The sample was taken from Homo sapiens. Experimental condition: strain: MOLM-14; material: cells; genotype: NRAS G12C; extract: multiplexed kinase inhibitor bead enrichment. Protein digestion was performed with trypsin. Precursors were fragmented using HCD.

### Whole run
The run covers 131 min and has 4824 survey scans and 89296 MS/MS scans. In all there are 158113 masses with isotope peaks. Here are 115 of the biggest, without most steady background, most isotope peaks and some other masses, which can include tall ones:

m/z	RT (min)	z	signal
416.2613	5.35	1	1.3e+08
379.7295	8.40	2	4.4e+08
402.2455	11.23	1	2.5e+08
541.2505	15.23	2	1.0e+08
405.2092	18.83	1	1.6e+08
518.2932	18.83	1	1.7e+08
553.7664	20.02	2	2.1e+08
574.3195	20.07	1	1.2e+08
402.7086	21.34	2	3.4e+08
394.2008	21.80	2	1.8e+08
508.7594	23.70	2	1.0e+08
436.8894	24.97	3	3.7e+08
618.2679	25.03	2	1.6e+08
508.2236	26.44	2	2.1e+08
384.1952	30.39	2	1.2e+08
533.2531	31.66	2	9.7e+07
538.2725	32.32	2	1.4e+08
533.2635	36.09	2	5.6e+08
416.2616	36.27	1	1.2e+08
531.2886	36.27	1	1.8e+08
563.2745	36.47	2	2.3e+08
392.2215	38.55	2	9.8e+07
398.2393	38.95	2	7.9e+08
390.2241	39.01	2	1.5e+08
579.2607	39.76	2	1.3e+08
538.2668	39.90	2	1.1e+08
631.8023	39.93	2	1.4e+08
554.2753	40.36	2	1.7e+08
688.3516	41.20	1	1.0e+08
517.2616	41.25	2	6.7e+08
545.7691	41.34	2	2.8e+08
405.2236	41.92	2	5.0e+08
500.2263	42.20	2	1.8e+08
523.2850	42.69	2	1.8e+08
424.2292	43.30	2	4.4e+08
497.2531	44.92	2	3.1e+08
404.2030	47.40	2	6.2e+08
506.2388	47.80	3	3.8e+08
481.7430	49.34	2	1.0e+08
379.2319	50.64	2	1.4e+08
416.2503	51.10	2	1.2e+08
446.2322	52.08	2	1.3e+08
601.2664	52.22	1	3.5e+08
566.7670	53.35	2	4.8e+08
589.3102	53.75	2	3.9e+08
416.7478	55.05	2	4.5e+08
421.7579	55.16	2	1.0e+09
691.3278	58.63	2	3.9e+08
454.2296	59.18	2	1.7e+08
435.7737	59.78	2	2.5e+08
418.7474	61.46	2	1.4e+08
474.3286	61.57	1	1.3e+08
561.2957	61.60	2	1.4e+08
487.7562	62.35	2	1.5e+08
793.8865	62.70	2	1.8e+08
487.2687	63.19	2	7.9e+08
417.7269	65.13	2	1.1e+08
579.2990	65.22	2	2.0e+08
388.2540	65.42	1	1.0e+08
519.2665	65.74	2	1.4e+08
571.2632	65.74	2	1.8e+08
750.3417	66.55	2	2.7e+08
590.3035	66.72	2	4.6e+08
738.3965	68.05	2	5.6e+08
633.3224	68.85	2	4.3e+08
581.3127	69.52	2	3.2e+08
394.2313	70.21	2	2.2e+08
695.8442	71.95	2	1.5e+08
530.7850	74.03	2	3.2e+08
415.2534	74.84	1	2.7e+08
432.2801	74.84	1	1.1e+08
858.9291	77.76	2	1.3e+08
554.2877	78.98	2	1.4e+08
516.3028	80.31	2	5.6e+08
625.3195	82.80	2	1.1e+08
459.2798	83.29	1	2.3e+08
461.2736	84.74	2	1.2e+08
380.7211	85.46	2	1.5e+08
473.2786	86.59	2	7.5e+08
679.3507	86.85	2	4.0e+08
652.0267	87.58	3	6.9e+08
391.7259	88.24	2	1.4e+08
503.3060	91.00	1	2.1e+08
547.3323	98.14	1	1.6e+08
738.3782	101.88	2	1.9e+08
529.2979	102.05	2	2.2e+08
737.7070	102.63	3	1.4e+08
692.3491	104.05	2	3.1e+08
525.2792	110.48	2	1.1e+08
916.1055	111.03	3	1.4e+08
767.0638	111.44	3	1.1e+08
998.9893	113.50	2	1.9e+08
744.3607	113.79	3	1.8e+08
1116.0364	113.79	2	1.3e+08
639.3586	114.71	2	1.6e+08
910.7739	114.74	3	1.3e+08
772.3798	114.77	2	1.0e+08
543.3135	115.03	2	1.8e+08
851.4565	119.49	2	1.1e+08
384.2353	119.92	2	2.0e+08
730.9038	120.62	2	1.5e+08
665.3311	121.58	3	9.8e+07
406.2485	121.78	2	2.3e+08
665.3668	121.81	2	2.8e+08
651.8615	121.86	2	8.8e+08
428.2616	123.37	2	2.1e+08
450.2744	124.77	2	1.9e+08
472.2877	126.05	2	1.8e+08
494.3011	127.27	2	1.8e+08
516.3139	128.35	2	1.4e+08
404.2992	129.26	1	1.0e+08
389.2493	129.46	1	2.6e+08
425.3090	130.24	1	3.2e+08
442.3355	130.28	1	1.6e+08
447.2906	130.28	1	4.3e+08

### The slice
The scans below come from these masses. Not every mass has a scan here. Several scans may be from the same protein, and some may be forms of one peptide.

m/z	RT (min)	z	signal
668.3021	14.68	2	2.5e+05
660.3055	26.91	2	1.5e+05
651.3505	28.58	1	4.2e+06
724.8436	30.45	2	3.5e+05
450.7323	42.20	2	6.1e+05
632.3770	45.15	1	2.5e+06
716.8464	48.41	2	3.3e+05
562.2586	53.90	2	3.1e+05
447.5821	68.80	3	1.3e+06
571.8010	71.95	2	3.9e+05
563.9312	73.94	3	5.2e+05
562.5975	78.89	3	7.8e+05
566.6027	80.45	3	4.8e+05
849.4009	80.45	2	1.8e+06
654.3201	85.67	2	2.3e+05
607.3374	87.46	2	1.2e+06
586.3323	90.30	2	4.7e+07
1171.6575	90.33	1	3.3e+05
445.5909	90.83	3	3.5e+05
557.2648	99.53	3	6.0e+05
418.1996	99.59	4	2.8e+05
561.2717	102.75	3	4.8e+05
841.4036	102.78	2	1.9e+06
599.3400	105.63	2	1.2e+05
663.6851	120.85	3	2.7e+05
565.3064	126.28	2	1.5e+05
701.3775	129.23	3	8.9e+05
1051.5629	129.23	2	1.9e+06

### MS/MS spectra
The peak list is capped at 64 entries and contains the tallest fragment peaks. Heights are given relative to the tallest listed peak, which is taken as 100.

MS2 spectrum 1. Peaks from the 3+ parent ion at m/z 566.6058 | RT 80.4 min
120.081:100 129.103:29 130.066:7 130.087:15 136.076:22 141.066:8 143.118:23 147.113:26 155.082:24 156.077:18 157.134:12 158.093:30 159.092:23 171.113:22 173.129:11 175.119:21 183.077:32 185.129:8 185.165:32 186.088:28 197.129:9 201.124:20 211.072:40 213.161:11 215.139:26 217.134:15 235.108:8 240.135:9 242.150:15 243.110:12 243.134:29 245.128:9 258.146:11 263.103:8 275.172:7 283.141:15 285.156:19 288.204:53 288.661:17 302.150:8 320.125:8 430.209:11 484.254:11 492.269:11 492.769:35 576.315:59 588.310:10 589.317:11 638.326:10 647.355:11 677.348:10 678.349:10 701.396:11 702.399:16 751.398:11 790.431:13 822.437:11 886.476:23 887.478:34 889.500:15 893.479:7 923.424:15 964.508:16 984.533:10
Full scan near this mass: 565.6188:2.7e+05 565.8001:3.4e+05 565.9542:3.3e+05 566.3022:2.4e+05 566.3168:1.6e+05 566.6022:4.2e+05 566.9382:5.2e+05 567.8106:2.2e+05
Call: NAVGQM(+15.99)ATDFAPGFQK
P(correct): 0.80
From: Importin-5 (IPO5, O00410), if the peptide is right
Labelled peaks: 120.08 [imm. F]; 129.10 [y_1-H2O]; 130.09 [y_1-NH3]; 147.11 [y_1]; 158.09 [a_2]; 186.09 [b_2]; 240.14 [y_4^2+]; 258.15 [y_2-NH3]; 275.17 [y_2]; 285.16 [b_3]; 288.66 [y_5^2+]; 302.15 [int PGF]; 430.21 [int PGFQ]; 576.32 [y_5]; 647.36 [y_6]

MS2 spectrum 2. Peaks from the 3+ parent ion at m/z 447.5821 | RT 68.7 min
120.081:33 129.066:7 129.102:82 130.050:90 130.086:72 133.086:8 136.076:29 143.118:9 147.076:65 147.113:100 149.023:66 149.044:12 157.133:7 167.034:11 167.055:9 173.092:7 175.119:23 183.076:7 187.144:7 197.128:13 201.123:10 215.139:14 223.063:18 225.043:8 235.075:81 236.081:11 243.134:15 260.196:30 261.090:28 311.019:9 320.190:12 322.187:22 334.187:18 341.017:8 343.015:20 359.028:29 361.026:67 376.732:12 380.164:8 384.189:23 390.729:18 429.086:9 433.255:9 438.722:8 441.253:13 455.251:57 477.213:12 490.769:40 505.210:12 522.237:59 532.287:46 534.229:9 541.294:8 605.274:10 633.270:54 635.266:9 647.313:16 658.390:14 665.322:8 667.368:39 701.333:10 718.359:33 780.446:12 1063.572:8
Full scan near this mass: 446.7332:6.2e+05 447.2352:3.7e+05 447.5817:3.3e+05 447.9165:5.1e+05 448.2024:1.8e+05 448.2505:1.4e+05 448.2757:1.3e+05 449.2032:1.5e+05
Call: YLRPHLEATLQ
P(correct): 0.99
From: Importin-5 (IPO5, O00410)
Labelled peaks: 129.07 [y_1-H2O]; 130.05 [y_1-NH3]; 136.08 [imm. Y]; 147.08 [y_1]; 243.13 [y_2-NH3]; 334.19 [b_5^2+]; 390.73 [b_6^2+]; 433.26 [b_3]; 455.25 [b_7^2+]; 490.77 [b_8^2+]; 532.29 [b_9-H2O^2+]; 541.29 [b_9^2+]; 667.37 [b_5]; 780.45 [b_6]; 1063.57 [b_9-H2O]

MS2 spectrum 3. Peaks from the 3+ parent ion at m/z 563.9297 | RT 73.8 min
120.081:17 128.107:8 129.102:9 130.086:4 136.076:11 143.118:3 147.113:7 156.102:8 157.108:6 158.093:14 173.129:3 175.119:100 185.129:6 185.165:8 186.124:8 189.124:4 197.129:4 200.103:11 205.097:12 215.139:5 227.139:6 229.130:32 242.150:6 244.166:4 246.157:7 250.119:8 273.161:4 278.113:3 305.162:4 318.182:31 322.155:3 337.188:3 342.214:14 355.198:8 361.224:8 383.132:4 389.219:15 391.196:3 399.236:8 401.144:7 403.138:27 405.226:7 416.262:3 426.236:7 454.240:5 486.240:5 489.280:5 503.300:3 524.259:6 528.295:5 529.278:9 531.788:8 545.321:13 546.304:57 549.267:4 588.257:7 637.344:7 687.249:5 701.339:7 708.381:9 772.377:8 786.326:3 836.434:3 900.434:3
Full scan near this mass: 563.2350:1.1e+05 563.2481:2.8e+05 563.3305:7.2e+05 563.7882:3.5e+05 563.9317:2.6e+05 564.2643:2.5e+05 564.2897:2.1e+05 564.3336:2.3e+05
Call: no reliable match

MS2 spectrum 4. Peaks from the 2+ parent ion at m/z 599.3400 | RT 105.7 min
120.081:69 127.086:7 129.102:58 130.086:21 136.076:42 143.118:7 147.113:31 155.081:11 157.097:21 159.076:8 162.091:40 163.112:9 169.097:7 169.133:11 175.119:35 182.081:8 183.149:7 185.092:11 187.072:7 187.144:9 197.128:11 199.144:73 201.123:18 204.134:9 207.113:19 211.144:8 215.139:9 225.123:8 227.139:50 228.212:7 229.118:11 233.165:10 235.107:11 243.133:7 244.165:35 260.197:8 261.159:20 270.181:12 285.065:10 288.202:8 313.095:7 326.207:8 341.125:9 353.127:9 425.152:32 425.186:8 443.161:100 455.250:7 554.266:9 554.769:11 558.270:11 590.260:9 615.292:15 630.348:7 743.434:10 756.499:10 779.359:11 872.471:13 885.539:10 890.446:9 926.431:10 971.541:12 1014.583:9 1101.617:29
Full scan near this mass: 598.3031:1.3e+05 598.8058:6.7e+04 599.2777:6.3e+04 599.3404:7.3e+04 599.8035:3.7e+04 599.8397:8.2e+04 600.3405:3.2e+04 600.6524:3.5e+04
Call: (+26.02)-SLVEIADTVPK
P(correct): 0.80
From: Importin-5 (IPO5, O00410) (or a close relative), if the peptide is right
Labelled peaks: 129.10 [y_1-H2O]; 130.09 [y_1-NH3]; 147.11 [y_1]; 199.14 [a_2]; 227.14 [b_2]; 244.17 [y_2]; 326.21 [b_3]; 455.25 [b_4]; 630.35 [y_6]; 743.43 [y_7]; 872.47 [y_8]; 971.54 [y_9]

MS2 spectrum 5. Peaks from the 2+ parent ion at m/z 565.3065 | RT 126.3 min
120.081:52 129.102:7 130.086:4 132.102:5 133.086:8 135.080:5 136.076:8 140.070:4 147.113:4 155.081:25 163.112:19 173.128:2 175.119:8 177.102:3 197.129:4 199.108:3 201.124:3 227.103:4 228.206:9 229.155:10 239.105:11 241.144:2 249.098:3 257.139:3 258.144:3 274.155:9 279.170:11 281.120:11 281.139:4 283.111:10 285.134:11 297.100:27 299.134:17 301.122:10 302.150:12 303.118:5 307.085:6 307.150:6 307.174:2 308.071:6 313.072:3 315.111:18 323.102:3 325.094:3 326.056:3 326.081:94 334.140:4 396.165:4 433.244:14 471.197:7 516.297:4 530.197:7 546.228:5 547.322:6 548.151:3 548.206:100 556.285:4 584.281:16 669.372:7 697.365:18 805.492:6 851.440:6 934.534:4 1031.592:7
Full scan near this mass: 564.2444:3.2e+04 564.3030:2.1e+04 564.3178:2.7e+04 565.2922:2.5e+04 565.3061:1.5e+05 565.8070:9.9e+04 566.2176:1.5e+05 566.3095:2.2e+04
Call: HFADLLPGFL
P(correct): 0.99
From: Importin-5 (IPO5, O00410)
Labelled peaks: 120.08 [imm. F]; 132.10 [y_1]; 257.14 [a_2]; 279.17 [y_2]; 285.13 [b_2]; 302.15 [int PGF]; 334.14 [int FAD]; 433.24 [y_4]; 471.20 [b_4]; 556.29 [a_5]; 584.28 [b_5]; 669.37 [a_6]; 697.37 [b_6]; 851.44 [b_8]

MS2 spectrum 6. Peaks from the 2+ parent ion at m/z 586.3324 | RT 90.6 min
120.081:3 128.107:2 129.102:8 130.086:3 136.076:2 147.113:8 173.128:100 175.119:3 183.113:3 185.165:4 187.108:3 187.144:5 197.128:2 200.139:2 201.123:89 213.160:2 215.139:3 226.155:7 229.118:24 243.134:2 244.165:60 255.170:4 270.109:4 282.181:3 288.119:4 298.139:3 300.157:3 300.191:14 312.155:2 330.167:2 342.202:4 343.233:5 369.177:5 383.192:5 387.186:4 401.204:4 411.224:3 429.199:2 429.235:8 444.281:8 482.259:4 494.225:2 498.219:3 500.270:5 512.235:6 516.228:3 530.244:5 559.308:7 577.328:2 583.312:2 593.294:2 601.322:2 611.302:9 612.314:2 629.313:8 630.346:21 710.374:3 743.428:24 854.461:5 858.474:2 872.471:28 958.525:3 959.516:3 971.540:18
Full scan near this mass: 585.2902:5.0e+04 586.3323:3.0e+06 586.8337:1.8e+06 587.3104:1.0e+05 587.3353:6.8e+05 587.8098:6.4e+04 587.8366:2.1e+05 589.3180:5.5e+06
Call: SLVEIADTVPK
P(correct): 0.99
From: Importin-5 (IPO5, O00410) (or a close relative)
Labelled peaks: 129.10 [y_1-H2O]; 130.09 [y_1-NH3]; 147.11 [y_1]; 173.13 [a_2]; 183.11 [b_2-H2O]; 185.17 [int LV-CO]; 197.13 [int VP]; 201.12 [b_2]; 213.16 [int LV]; 215.14 [int EI-CO]; 226.16 [y_2-H2O]; 229.12 [int VE]; 243.13 [int EI]; 244.17 [y_2]; 270.11 [int ADT-H2O]; 282.18 [b_3-H2O]; 288.12 [int ADT]; 300.16 [int IAD]; 300.19 [b_3]; 342.20 [int LVE]; 343.23 [y_3]; 387.19 [int ADTV]; 401.20 [int IADT]; 411.22 [b_4-H2O]; 429.20 [int EIAD]; 429.24 [b_4]; 444.28 [y_4]; 559.31 [y_5]; 577.33 [p-H2O^2+]; 630.35 [y_6]; 710.37 [b_7-H2O]; 743.43 [y_7]; 854.46 [y_8-H2O]; 872.47 [y_8]; 971.54 [y_9]

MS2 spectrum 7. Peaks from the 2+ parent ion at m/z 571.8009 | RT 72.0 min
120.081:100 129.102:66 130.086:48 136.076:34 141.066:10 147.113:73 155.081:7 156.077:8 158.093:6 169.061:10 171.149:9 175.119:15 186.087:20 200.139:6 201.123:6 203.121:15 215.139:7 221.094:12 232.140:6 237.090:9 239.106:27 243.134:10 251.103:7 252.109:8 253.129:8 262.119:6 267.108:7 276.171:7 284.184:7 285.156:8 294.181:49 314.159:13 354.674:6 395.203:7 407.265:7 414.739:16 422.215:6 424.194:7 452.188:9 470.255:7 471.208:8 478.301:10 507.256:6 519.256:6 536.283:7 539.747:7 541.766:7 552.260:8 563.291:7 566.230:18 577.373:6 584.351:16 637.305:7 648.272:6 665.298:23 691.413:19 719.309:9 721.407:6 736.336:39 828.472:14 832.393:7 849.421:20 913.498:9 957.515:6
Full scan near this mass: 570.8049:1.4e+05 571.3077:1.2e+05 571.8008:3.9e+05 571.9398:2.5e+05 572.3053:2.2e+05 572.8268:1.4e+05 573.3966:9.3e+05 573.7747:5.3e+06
Call: ANEHNVALFK
P(correct): 0.99
From: Importin-5 (IPO5, O00410)
Labelled peaks: 120.08 [imm. F]; 129.10 [y_1-H2O]; 130.09 [y_1-NH3]; 147.11 [y_1]; 158.09 [a_2]; 169.06 [b_2-NH3]; 186.09 [b_2]; 252.11 [int HN]; 267.11 [int EH]; 276.17 [y_2-H2O]; 285.16 [int NVA]; 294.18 [y_2]; 407.27 [y_3]; 414.74 [y_7^2+]; 422.22 [int HNVA]; 424.19 [a_4]; 452.19 [b_4]; 470.26 [y_8-H2O^2+]; 478.30 [y_4]; 536.28 [y_9^2+]; 563.29 [p-NH3^2+]; 566.23 [b_5]; 577.37 [y_5]; 637.31 [a_6]; 648.27 [b_6-NH3]; 665.30 [b_6]; 691.41 [y_6]; 719.31 [b_7-NH3]; 736.34 [b_7]; 828.47 [y_7]; 832.39 [b_8-NH3]; 849.42 [b_8]; 957.52 [y_8]

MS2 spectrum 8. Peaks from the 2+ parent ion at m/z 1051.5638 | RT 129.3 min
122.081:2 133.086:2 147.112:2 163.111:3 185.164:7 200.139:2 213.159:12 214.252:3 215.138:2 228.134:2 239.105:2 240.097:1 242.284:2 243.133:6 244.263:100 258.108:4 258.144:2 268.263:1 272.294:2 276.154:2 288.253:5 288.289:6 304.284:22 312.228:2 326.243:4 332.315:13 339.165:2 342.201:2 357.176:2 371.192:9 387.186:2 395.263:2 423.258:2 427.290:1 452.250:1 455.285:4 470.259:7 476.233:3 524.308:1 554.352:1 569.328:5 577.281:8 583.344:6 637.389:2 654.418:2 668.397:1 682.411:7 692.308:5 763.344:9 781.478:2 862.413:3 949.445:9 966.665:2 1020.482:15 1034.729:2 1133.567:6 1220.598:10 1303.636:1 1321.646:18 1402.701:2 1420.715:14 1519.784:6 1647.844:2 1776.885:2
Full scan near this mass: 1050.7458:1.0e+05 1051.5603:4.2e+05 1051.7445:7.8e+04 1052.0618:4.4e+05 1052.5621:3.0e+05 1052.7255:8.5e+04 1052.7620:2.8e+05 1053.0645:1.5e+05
Call: LVLEQVVTSIASVADTAEEK
P(correct): 0.99
From: Importin-5 (IPO5, O00410)
Labelled peaks: 147.11 [y_1]; 185.16 [a_2]; 200.14 [int QV-CO]; 213.16 [b_2]; 215.14 [int LE-CO]; 228.13 [int QV]; 240.10 [int EQ-H2O]; 243.13 [int LE]; 258.11 [int EQ]; 258.14 [y_2-H2O]; 276.15 [y_2]; 326.24 [b_3]; 339.17 [int EQV-H2O]; 342.20 [int VLE]; 357.18 [int EQV]; 371.19 [int LEQ]; 387.19 [y_3-H2O]; 427.29 [a_4]; 455.29 [b_4]; 470.26 [int VLEQ]; 476.23 [y_4]; 577.28 [y_5]; 583.34 [b_5]; 654.42 [a_6]; 682.41 [b_6]; 692.31 [y_6]; 763.34 [y_7]; 781.48 [b_7]; 862.41 [y_8]; 949.45 [y_9]; 1020.48 [y_10]; 1133.57 [y_11]; 1220.60 [y_12]; 1303.64 [y_13-H2O]; 1321.65 [y_13]; 1402.70 [y_14-H2O]; 1420.72 [y_14]; 1519.78 [y_15]; 1647.84 [y_16]; 1776.89 [y_17]

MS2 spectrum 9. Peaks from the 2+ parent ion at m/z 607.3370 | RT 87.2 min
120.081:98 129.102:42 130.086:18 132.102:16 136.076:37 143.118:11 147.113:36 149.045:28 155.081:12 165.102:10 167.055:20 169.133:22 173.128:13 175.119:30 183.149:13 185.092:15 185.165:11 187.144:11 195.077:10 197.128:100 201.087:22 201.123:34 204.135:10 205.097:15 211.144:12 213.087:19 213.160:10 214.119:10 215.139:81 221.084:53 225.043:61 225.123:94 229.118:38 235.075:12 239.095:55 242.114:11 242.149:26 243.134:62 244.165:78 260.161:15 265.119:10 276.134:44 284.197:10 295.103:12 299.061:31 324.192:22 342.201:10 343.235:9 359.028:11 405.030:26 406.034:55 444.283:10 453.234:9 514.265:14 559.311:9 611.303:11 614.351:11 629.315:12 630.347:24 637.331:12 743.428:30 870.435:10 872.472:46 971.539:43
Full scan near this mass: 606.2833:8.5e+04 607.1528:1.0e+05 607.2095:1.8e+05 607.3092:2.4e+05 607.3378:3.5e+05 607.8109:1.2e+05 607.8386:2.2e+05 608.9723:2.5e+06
Relative to scan 6, the neutral mass is about 42.01 Da heavier. Shared peaks include scan 6's y_2, y_3, y_4, y_5, y_6, y_7, y_8 and y_9. Moved by the same mass: scan 6's b_2 to 243.13, b_3 to 342.20.
Call: (+42.01)-SLVEIADTVPK
P(correct): 0.70
From: Importin-5 (IPO5, O00410) (or a close relative), if the peptide is right
Labelled peaks: 129.10 [y_1-H2O]; 130.09 [y_1-NH3]; 147.11 [y_1]; 215.14 [a_2]; 225.12 [b_2-H2O]; 243.13 [b_2]; 244.17 [y_2]; 324.19 [b_3-H2O]; 342.20 [b_3]; 343.24 [y_3]; 444.28 [y_4]; 453.23 [b_4-H2O]; 559.31 [y_5]; 630.35 [y_6]; 743.43 [y_7]; 872.47 [y_8]; 971.54 [y_9]

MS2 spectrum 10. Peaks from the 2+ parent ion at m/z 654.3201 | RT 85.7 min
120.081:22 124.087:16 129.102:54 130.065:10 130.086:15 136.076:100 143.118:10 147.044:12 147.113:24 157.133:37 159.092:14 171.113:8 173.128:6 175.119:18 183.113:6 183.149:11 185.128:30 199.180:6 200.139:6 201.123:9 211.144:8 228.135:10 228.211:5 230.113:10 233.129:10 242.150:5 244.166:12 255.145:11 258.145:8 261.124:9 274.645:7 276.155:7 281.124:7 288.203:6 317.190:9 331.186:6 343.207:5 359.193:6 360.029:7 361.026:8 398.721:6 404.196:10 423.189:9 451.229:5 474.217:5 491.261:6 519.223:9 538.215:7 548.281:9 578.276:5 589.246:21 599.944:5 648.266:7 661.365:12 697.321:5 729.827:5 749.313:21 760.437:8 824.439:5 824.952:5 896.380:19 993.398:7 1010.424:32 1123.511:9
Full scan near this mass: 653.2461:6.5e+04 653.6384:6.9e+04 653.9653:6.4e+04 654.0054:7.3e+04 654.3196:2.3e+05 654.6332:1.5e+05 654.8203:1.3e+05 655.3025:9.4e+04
Call: ALINFTEDC(+57.02)PK
P(correct): 0.99
From: Importin-5 (IPO5, O00410)
Labelled peaks: 120.08 [imm. F]; 129.10 [y_1-H2O]; 130.09 [y_1-NH3]; 147.11 [y_1]; 157.13 [a_2]; 185.13 [b_2]; 244.17 [y_2]; 404.20 [y_3]; 519.22 [y_4]; 648.27 [y_5]; 749.31 [y_6]; 896.38 [y_7]; 993.40 [y_8-NH3]; 1010.42 [y_8]; 1123.51 [y_9]

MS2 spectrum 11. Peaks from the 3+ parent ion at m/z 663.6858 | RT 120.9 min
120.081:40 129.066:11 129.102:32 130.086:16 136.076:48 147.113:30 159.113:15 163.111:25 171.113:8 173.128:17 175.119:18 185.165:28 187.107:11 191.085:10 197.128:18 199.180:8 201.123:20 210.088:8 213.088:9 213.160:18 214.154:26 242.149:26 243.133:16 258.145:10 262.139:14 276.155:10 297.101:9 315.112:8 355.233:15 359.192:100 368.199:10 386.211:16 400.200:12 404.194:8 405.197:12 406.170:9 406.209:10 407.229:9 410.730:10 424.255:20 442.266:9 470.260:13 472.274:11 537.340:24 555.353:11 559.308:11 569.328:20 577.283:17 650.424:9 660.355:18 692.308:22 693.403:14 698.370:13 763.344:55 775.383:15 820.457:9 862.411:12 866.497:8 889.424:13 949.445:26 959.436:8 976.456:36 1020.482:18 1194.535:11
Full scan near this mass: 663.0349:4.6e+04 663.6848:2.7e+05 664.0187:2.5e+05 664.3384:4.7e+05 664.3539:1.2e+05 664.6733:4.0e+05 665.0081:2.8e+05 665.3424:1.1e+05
Compared with scan 8, the neutral mass is about 113.08 Da lighter. The peaks in common include that scan's y_1, y_2, y_5, y_6, y_7, y_8, y_9 and y_10. Shifted by that mass: scan 8's b_3 to 213.16 (b_2 here), b_5 to 470.26 (b_4 here), b_6 to 569.33 (b_5 here).
Call: VLEQVVTSIASVADTAEEK
P(correct): 0.99
From: Importin-5 (IPO5, O00410)
Labelled peaks: 129.10 [y_1-H2O]; 130.09 [y_1-NH3]; 147.11 [y_1]; 185.17 [a_2]; 213.16 [b_2]; 258.15 [y_2-H2O]; 276.16 [y_2]; 359.19 [int SIAS]; 405.20 [y_3]; 442.27 [a_4]; 470.26 [b_4]; 569.33 [b_5]; 577.28 [y_5]; 692.31 [y_6]; 763.34 [y_7]; 862.41 [y_8]; 949.45 [y_9]; 1020.48 [y_10]

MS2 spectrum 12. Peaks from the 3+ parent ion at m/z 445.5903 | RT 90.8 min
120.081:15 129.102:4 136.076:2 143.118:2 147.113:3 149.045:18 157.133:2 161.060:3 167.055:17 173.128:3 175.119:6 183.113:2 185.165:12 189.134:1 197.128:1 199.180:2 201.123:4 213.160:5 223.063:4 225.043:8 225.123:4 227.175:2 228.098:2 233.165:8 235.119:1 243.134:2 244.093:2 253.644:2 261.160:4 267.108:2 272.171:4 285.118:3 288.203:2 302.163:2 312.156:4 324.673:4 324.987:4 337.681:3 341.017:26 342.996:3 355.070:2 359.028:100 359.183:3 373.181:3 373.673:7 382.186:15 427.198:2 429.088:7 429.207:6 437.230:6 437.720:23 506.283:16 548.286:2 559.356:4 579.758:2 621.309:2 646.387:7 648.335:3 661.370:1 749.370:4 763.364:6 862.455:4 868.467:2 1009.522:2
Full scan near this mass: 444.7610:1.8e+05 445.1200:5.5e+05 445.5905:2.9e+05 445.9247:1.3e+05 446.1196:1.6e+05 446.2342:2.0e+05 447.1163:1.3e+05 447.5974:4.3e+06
Call: VLLFLQDPHPR
P(correct): 0.95
From: Importin-5 (IPO5, O00410) (or a close relative)
Labelled peaks: 120.08 [imm. F]; 175.12 [y_1]; 185.17 [a_2]; 213.16 [b_2]; 253.64 [y_4^2+]; 272.17 [y_2]; 506.28 [y_4]; 621.31 [y_5]; 749.37 [y_6]; 862.46 [y_7]; 1009.52 [y_8]

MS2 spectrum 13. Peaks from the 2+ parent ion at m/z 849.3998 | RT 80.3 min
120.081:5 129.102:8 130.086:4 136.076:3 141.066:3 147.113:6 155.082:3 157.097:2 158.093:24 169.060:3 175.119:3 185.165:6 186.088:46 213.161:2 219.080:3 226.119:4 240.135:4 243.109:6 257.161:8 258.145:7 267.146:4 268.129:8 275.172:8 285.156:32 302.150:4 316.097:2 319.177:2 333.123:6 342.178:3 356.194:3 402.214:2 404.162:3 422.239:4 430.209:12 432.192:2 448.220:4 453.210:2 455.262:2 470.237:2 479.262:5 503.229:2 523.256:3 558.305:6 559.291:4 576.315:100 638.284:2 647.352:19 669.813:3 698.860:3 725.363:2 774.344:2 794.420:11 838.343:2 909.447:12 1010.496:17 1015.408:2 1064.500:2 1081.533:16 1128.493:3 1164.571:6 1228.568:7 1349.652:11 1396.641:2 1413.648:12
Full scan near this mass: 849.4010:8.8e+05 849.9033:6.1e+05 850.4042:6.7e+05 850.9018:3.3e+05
Call: NAVGQM(+15.99)ATDFAPGFQK
P(correct): 0.99
From: Importin-5 (IPO5, O00410)
Labelled peaks: 120.08 [imm. F]; 129.10 [y_1-H2O]; 130.09 [y_1-NH3]; 147.11 [y_1]; 155.08 [int PG]; 157.10 [int VG]; 158.09 [a_2]; 169.06 [b_2-NH3]; 186.09 [b_2]; 219.08 [int M(+15.99)A]; 226.12 [int APG]; 257.16 [a_3]; 258.15 [y_2-NH3]; 267.15 [b_3-H2O]; 268.13 [b_3-NH3]; 275.17 [y_2]; 285.16 [b_3]; 302.15 [int PGF]; 333.12 [int GQM(+15.99)]; 342.18 [b_4]; 356.19 [int AVGQ]; 404.16 [int GQM(+15.99)A]; 422.24 [y_3]; 430.21 [int PGFQ]; 432.19 [int VGQM(+15.99)]; 453.21 [b_5-NH3]; 470.24 [b_5]; 479.26 [y_4]; 559.29 [y_5-NH3]; 576.32 [y_5]; 647.35 [y_6]; 669.81 [y_12-H2O^2+]; 725.36 [b_8-CH4SO]; 794.42 [y_7]; 909.45 [y_8]; 1010.50 [y_9]; 1064.50 [y_10-NH3]; 1081.53 [y_10]; 1164.57 [y_11-CH4SO]; 1228.57 [y_11]; 1349.65 [y_13-CH4SO]; 1413.65 [y_13]

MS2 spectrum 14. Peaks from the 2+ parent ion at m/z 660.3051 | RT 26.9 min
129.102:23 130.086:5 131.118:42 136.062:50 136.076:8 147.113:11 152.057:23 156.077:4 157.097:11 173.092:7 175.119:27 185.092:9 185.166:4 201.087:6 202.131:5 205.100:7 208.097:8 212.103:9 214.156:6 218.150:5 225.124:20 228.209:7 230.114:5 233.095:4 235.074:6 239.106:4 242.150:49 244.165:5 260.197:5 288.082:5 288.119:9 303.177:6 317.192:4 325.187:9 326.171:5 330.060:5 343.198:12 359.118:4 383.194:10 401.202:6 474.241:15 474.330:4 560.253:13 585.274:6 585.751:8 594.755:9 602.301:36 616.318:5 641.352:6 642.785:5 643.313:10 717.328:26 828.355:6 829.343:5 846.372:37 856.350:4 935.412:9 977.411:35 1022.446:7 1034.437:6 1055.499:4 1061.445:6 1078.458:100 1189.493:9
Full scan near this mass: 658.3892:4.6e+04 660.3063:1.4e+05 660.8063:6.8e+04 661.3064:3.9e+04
Call: LQTMEDQGNQR
P(correct): 0.99
From: Importin-5 (IPO5, O00410)
Labelled peaks: 175.12 [y_1]; 205.10 [int TM-CO]; 212.10 [int QT-H2O]; 214.16 [a_2]; 225.12 [b_2-NH3]; 230.11 [int QT]; 233.10 [int TM]; 242.15 [b_2]; 303.18 [y_2]; 325.19 [b_3-H2O]; 326.17 [b_3-NH3]; 343.20 [b_3]; 474.24 [b_4]; 585.27 [b_5-H2O]; 594.76 [y_10-H2O^2+]; 602.30 [y_5]; 717.33 [y_6]; 828.36 [b_7-H2O]; 829.34 [b_7-NH3]; 846.37 [b_7]; 977.41 [y_8]; 1078.46 [y_9]; 1189.49 [y_10-NH3]

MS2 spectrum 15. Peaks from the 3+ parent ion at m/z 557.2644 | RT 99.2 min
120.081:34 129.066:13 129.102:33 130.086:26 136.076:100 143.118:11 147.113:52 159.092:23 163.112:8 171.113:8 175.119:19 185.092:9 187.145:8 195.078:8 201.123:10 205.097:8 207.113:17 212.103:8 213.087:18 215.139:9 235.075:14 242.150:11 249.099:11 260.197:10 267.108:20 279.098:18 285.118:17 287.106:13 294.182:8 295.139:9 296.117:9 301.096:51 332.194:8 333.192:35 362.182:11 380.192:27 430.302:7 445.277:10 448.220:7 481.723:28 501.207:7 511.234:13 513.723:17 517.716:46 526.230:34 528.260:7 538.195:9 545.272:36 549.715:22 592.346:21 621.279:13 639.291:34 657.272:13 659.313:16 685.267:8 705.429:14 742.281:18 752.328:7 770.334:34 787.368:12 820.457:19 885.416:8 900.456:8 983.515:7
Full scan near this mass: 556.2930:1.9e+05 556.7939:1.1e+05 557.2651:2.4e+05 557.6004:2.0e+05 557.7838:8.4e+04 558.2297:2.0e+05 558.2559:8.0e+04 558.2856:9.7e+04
Call: EHIMQMLQNPDWK
P(correct): 0.99
From: Importin-5 (IPO5, O00410)
Labelled peaks: 129.10 [y_1-H2O]; 130.09 [y_1-NH3]; 147.11 [y_1]; 159.09 [imm. W]; 249.10 [b_2-H2O]; 267.11 [b_2]; 333.19 [y_2]; 362.18 [b_3-H2O]; 380.19 [b_3]; 448.22 [y_3]; 511.23 [b_4]; 545.27 [y_4]; 621.28 [b_5-H2O]; 639.29 [b_5]; 659.31 [y_5]; 752.33 [b_6-H2O]; 770.33 [b_6]; 787.37 [y_6]; 900.46 [y_7]
Apparently also in the isolation window: GAYDIFLNAK [z=2] - 129.07 [b_2]; 332.19 [y_3]; 445.28 [y_4]; 592.35 [y_5]; 705.43 [y_6]; 820.46 [y_7]; 983.52 [y_8]

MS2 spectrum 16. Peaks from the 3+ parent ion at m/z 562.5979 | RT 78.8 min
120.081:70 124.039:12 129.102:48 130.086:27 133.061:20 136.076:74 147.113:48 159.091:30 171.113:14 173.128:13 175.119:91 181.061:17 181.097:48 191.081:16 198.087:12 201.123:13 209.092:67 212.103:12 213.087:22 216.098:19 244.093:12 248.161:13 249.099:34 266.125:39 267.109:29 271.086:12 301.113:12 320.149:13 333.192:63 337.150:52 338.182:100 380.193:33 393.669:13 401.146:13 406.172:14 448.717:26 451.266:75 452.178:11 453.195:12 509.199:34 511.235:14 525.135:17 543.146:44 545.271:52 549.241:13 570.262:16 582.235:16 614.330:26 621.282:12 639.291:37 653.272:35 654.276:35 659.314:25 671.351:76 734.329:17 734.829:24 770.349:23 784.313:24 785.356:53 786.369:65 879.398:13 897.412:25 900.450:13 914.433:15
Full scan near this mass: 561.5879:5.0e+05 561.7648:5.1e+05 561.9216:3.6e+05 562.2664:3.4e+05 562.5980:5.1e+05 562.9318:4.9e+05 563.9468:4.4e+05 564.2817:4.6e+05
Against scan 15, this peptide measures about 16.00 Da heavier. The peaks in common include that scan's b_3, b_4, b_5, y_1, y_2, y_4, y_5 and y_7.
Call: EHIMQM(+15.99)LQNPDWK
P(correct): 0.99
From: Importin-5 (IPO5, O00410)
Labelled peaks: 129.10 [y_1-H2O]; 130.09 [y_1-NH3]; 147.11 [y_1]; 159.09 [imm. W]; 216.10 [y_3-NH3^2+]; 249.10 [b_2-H2O]; 267.11 [b_2]; 320.15 [b_5^2+]; 333.19 [y_2]; 380.19 [b_3]; 393.67 [b_6^2+]; 511.24 [b_4]; 545.27 [y_4]; 621.28 [b_5-H2O]; 639.29 [b_5]; 659.31 [y_5]; 900.45 [y_7]

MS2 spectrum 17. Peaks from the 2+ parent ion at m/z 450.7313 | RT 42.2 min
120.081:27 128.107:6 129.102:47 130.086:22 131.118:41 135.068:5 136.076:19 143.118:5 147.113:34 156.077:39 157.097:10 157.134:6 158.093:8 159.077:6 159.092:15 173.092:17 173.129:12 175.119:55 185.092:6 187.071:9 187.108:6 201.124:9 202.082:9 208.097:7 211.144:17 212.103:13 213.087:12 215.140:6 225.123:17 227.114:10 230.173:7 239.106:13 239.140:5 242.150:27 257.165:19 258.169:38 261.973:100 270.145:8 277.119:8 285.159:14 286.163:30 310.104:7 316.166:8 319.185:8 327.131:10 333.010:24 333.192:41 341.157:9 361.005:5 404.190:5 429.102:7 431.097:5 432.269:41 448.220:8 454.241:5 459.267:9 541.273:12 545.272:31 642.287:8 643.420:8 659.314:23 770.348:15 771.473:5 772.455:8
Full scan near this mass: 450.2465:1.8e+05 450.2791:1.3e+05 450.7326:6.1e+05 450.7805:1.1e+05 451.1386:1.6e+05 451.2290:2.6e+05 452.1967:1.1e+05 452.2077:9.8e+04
Against scan 15, this peptide measures about 769.32 Da lighter. Recurring here: scan 15's y_1, y_2, y_3, y_4 and y_5.
Call: LQNPDWK
P(correct): 0.99
From: Importin-5 (IPO5, O00410)
Labelled peaks: 129.10 [y_1-H2O]; 130.09 [y_1-NH3]; 147.11 [y_1]; 159.09 [imm. W]; 225.12 [b_2-NH3]; 242.15 [b_2]; 316.17 [y_2-NH3]; 327.13 [int NPD]; 333.19 [y_2]; 448.22 [y_3]; 545.27 [y_4]; 642.29 [y_5-NH3]; 659.31 [y_5]; 770.35 [y_6-NH3]

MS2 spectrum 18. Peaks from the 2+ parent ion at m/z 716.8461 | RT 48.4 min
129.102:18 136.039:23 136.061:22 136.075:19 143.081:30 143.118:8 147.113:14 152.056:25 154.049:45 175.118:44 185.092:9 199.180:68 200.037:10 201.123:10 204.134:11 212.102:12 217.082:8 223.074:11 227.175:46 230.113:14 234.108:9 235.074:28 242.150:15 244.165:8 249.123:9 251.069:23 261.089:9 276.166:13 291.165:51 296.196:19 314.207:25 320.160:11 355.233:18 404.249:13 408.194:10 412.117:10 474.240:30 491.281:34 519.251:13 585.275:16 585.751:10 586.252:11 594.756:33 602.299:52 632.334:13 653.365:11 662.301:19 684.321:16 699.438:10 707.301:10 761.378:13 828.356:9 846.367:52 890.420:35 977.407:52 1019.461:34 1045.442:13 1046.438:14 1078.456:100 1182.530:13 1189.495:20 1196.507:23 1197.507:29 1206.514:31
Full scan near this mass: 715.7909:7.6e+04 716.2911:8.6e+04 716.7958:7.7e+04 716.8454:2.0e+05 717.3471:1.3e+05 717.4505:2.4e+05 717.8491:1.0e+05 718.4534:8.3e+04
Against scan 14, this peptide measures about 113.08 Da heavier. Recurring here: that scan's y_1, y_5, y_8 and y_9. Moved by the same mass: that scan's b_2 to 355.23 (b_3 here).
Call: LLQTMEDQGNQR
P(correct): 0.99
From: Importin-5 (IPO5, O00410)
Labelled peaks: 175.12 [y_1]; 199.18 [a_2]; 227.18 [b_2]; 355.23 [b_3]; 474.24 [y_4]; 585.28 [y_5-NH3]; 594.76 [y_10-H2O^2+]; 602.30 [y_5]; 828.36 [y_7-H2O]; 846.37 [y_7]; 977.41 [y_8]; 1078.46 [y_9]; 1189.50 [y_10-NH3]; 1206.51 [y_10]

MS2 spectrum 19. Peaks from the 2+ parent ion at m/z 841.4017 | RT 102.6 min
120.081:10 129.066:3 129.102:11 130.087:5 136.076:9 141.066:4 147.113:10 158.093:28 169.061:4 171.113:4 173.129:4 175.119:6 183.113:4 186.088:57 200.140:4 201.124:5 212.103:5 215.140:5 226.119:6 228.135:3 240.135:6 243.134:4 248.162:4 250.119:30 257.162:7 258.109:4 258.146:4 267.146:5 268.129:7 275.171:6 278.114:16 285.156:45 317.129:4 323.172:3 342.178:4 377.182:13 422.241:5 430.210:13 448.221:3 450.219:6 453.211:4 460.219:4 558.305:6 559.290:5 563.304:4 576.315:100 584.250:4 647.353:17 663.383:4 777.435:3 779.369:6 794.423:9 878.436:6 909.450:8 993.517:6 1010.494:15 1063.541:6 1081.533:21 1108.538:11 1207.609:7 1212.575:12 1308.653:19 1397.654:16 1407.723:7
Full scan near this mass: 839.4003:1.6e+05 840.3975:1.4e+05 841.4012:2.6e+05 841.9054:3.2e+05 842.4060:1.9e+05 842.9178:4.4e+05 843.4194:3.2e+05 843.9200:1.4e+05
Relative to scan 13, the neutral mass is about 16.00 Da lighter. The peaks in common include that scan's y_2, y_3, y_5, y_6, y_7, y_8, y_9 and y_10. Moved by the same mass: scan 13's y_11 to 1212.58, y_13 to 1397.65.
Call: NAVGQMATDFAPGFQK
P(correct): 0.99
From: Importin-5 (IPO5, O00410)
Labelled peaks: 120.08 [imm. F]; 129.10 [y_1-H2O]; 130.09 [y_1-NH3]; 147.11 [y_1]; 158.09 [a_2]; 169.06 [b_2-NH3]; 171.11 [int AV]; 186.09 [b_2]; 226.12 [int APG]; 228.14 [int AVG]; 257.16 [a_3]; 258.15 [y_2-NH3]; 267.15 [b_3-H2O]; 268.13 [b_3-NH3]; 275.17 [y_2]; 285.16 [b_3]; 317.13 [int GQM]; 342.18 [b_4]; 422.24 [y_3]; 430.21 [int PGFQ]; 453.21 [b_5-NH3]; 559.29 [y_5-NH3]; 576.32 [y_5]; 584.25 [b_6-NH3]; 647.35 [y_6]; 794.42 [y_7]; 909.45 [y_8]; 1010.49 [y_9]; 1081.53 [y_10]; 1212.58 [y_11]; 1397.65 [y_13]

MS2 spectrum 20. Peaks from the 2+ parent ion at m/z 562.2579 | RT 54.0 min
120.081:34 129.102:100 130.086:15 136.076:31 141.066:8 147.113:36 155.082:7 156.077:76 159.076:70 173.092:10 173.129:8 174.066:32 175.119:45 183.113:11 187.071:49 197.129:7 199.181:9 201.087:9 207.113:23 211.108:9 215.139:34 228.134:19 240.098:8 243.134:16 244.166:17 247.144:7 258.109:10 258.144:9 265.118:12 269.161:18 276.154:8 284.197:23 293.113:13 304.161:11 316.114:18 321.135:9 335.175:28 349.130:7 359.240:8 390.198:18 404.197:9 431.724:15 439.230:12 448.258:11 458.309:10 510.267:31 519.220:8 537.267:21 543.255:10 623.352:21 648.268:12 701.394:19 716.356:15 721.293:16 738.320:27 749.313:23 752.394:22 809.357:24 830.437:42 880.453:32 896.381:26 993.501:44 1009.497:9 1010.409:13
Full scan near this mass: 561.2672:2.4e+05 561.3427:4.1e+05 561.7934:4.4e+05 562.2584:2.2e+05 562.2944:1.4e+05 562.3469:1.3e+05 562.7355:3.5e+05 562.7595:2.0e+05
Compared with scan 10, this peptide measures about 184.12 Da lighter. The peaks in common include scan 10's y_1, y_2, y_3, y_4, y_5, y_6 and y_7.
Call: INFTEDC(+57.02)PK
P(correct): 0.99
From: Importin-5 (IPO5, O00410)
Labelled peaks: 120.08 [imm. F]; 129.10 [y_1-H2O]; 130.09 [y_1-NH3]; 147.11 [y_1]; 211.11 [b_2-NH3]; 228.13 [b_2]; 244.17 [y_2]; 404.20 [y_3]; 519.22 [y_4]; 648.27 [y_5]; 749.31 [y_6]; 896.38 [y_7]

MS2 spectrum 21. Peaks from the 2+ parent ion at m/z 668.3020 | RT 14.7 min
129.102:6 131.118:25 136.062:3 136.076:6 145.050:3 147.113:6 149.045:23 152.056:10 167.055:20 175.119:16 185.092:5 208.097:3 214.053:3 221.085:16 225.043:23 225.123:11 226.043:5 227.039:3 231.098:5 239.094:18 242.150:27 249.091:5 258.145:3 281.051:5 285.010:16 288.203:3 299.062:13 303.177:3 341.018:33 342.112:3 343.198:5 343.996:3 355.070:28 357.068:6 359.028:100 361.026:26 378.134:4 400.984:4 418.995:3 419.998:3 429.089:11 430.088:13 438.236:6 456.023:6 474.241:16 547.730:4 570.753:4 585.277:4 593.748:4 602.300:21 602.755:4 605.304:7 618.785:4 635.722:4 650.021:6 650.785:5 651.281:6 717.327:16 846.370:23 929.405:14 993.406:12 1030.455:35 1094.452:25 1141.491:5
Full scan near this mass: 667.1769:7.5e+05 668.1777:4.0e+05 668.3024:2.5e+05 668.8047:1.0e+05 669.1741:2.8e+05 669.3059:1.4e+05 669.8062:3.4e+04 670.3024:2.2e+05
Relative to scan 14, the neutral mass is about 15.99 Da heavier. The peaks in common include scan 14's b_2, b_3, y_1, y_2, y_5 and y_6. Moved by the same mass: that scan's y_8 to 993.41, y_9 to 1094.45.
Call: LQTM(+15.99)EDQGNQR
P(correct): 0.99
From: Importin-5 (IPO5, O00410)
Labelled peaks: 175.12 [y_1]; 225.12 [b_2-NH3]; 242.15 [b_2]; 303.18 [y_2]; 343.20 [b_3]; 378.13 [int TM(+15.99)E]; 474.24 [y_4]; 547.73 [y_9^2+]; 585.28 [y_5-NH3]; 602.30 [y_5]; 602.76 [y_10-H2O^2+]; 717.33 [y_6]; 846.37 [y_7]; 929.41 [y_8-CH4SO]; 993.41 [y_8]; 1030.46 [y_9-CH4SO]; 1094.45 [y_9]

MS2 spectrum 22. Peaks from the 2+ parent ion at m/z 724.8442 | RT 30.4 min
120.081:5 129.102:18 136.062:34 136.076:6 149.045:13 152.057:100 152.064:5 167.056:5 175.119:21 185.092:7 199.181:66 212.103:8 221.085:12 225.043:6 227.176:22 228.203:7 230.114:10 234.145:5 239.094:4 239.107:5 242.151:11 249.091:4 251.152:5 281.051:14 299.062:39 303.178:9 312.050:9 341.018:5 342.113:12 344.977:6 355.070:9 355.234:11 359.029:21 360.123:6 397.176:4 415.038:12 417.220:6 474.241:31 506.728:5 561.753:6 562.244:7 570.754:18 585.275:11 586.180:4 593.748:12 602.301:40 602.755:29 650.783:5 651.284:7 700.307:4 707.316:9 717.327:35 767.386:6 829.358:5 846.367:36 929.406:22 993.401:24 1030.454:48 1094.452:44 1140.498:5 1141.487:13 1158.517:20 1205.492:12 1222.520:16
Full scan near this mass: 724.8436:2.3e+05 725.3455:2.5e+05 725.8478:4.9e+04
Compared with scan 18, this peptide measures about 16.00 Da heavier. The peaks in common include scan 18's b_2, b_3, y_1, y_4, y_5 and y_7. Shifted by that mass: scan 18's y_8 to 993.40, y_9 to 1094.45, y_10 to 1222.52.
Call: LLQTM(+15.99)EDQGNQR
P(correct): 0.99
From: Importin-5 (IPO5, O00410)
Labelled peaks: 175.12 [y_1]; 199.18 [a_2]; 212.10 [int QT-H2O]; 227.18 [b_2]; 230.11 [int QT]; 242.15 [int LQ]; 249.09 [int TM(+15.99)]; 303.18 [y_2]; 355.23 [b_3]; 417.22 [y_3]; 474.24 [y_4]; 585.28 [y_5-NH3]; 602.30 [y_5]; 602.76 [y_10-H2O^2+]; 700.31 [y_6-NH3]; 717.33 [y_6]; 846.37 [y_7]; 929.41 [y_8-CH4SO]; 993.40 [y_8]; 1030.45 [y_9-CH4SO]; 1094.45 [y_9]; 1158.52 [y_10-CH4SO]; 1205.49 [y_10-NH3]; 1222.52 [y_10]

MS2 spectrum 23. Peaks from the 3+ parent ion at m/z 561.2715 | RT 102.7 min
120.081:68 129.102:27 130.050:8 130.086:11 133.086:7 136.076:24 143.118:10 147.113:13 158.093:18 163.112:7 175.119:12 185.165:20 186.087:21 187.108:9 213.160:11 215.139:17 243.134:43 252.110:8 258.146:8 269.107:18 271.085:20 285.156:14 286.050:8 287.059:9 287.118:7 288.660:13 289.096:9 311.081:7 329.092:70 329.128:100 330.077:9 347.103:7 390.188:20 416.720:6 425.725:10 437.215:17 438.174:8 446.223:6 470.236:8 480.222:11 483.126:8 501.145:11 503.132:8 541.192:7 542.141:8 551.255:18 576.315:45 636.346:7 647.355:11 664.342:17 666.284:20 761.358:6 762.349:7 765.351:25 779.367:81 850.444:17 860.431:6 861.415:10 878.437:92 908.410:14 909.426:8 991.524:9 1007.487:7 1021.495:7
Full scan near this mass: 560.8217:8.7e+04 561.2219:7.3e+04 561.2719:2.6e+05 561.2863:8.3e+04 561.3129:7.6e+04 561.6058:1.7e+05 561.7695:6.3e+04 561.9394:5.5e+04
Same neutral mass as scan 19, at another charge and at about the same time. Shared peaks include that scan's b_2, b_3, y_1, y_5 and y_6.
Call: NAVGQMATDFAPGFQK
P(correct): 0.90
From: Importin-5 (IPO5, O00410)
Labelled peaks: 120.08 [imm. F]; 129.10 [y_1-H2O]; 130.09 [y_1-NH3]; 147.11 [y_1]; 158.09 [a_2]; 186.09 [b_2]; 258.15 [y_2-NH3]; 285.16 [b_3]; 288.66 [y_5^2+]; 446.22 [y_8-H2O^2+]; 470.24 [b_5]; 576.32 [y_5]; 647.36 [y_6]

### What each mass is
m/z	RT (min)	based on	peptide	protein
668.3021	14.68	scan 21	LQTM(+15.99)EDQGNQR	IPO5
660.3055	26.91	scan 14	LQTMEDQGNQR	IPO5
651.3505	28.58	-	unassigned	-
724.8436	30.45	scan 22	LLQTM(+15.99)EDQGNQR	IPO5
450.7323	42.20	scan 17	LQNPDWK	IPO5
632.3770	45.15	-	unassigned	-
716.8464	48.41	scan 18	LLQTMEDQGNQR	IPO5
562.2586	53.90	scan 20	INFTEDC(+57.02)PK	IPO5
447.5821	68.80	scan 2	YLRPHLEATLQ	IPO5
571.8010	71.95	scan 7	ANEHNVALFK	IPO5
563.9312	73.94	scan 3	unassigned	-
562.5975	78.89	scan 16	EHIMQM(+15.99)LQNPDWK	IPO5
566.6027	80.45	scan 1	NAVGQM(+15.99)ATDFAPGFQK (uncertain)	IPO5, if the peptide is right
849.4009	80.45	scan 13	NAVGQM(+15.99)ATDFAPGFQK	IPO5
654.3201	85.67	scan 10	ALINFTEDC(+57.02)PK	IPO5
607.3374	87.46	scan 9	(+42.01)-SLVEIADTVPK (uncertain)	IPO5 (or a close relative), if the peptide is right
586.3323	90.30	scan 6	SLVEIADTVPK	IPO5 (or a close relative)
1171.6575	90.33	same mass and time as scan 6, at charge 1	SLVEIADTVPK	IPO5 (or a close relative)
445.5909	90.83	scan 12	VLLFLQDPHPR	IPO5 (or a close relative)
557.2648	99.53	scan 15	EHIMQMLQNPDWK	IPO5
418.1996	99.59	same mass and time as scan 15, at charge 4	EHIMQMLQNPDWK	IPO5
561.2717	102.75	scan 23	NAVGQMATDFAPGFQK	IPO5
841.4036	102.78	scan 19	NAVGQMATDFAPGFQK	IPO5
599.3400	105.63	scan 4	(+26.02)-SLVEIADTVPK (uncertain)	IPO5 (or a close relative), if the peptide is right
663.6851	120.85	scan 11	VLEQVVTSIASVADTAEEK	IPO5
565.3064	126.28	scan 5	HFADLLPGFL	IPO5
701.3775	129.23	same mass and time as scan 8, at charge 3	LVLEQVVTSIASVADTAEEK	IPO5
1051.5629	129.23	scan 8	LVLEQVVTSIASVADTAEEK	IPO5

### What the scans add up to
- Scans 2, 5, 6, 7, 8, 10, 11, 12, 13, 14, 15, 16, 17, 18, 19, 20, 21, 22 and 23: 14 peptides of Importin-5 (IPO5, O00410). These scans cover residues 203-222, 239-260, 361-373, 404-414, 421-436, 446-457, 465-475 and 507-526 of its 1097 residues. 2 of the peptides could also come from a close relative. Scans 1, 4 and 9 may belong here too.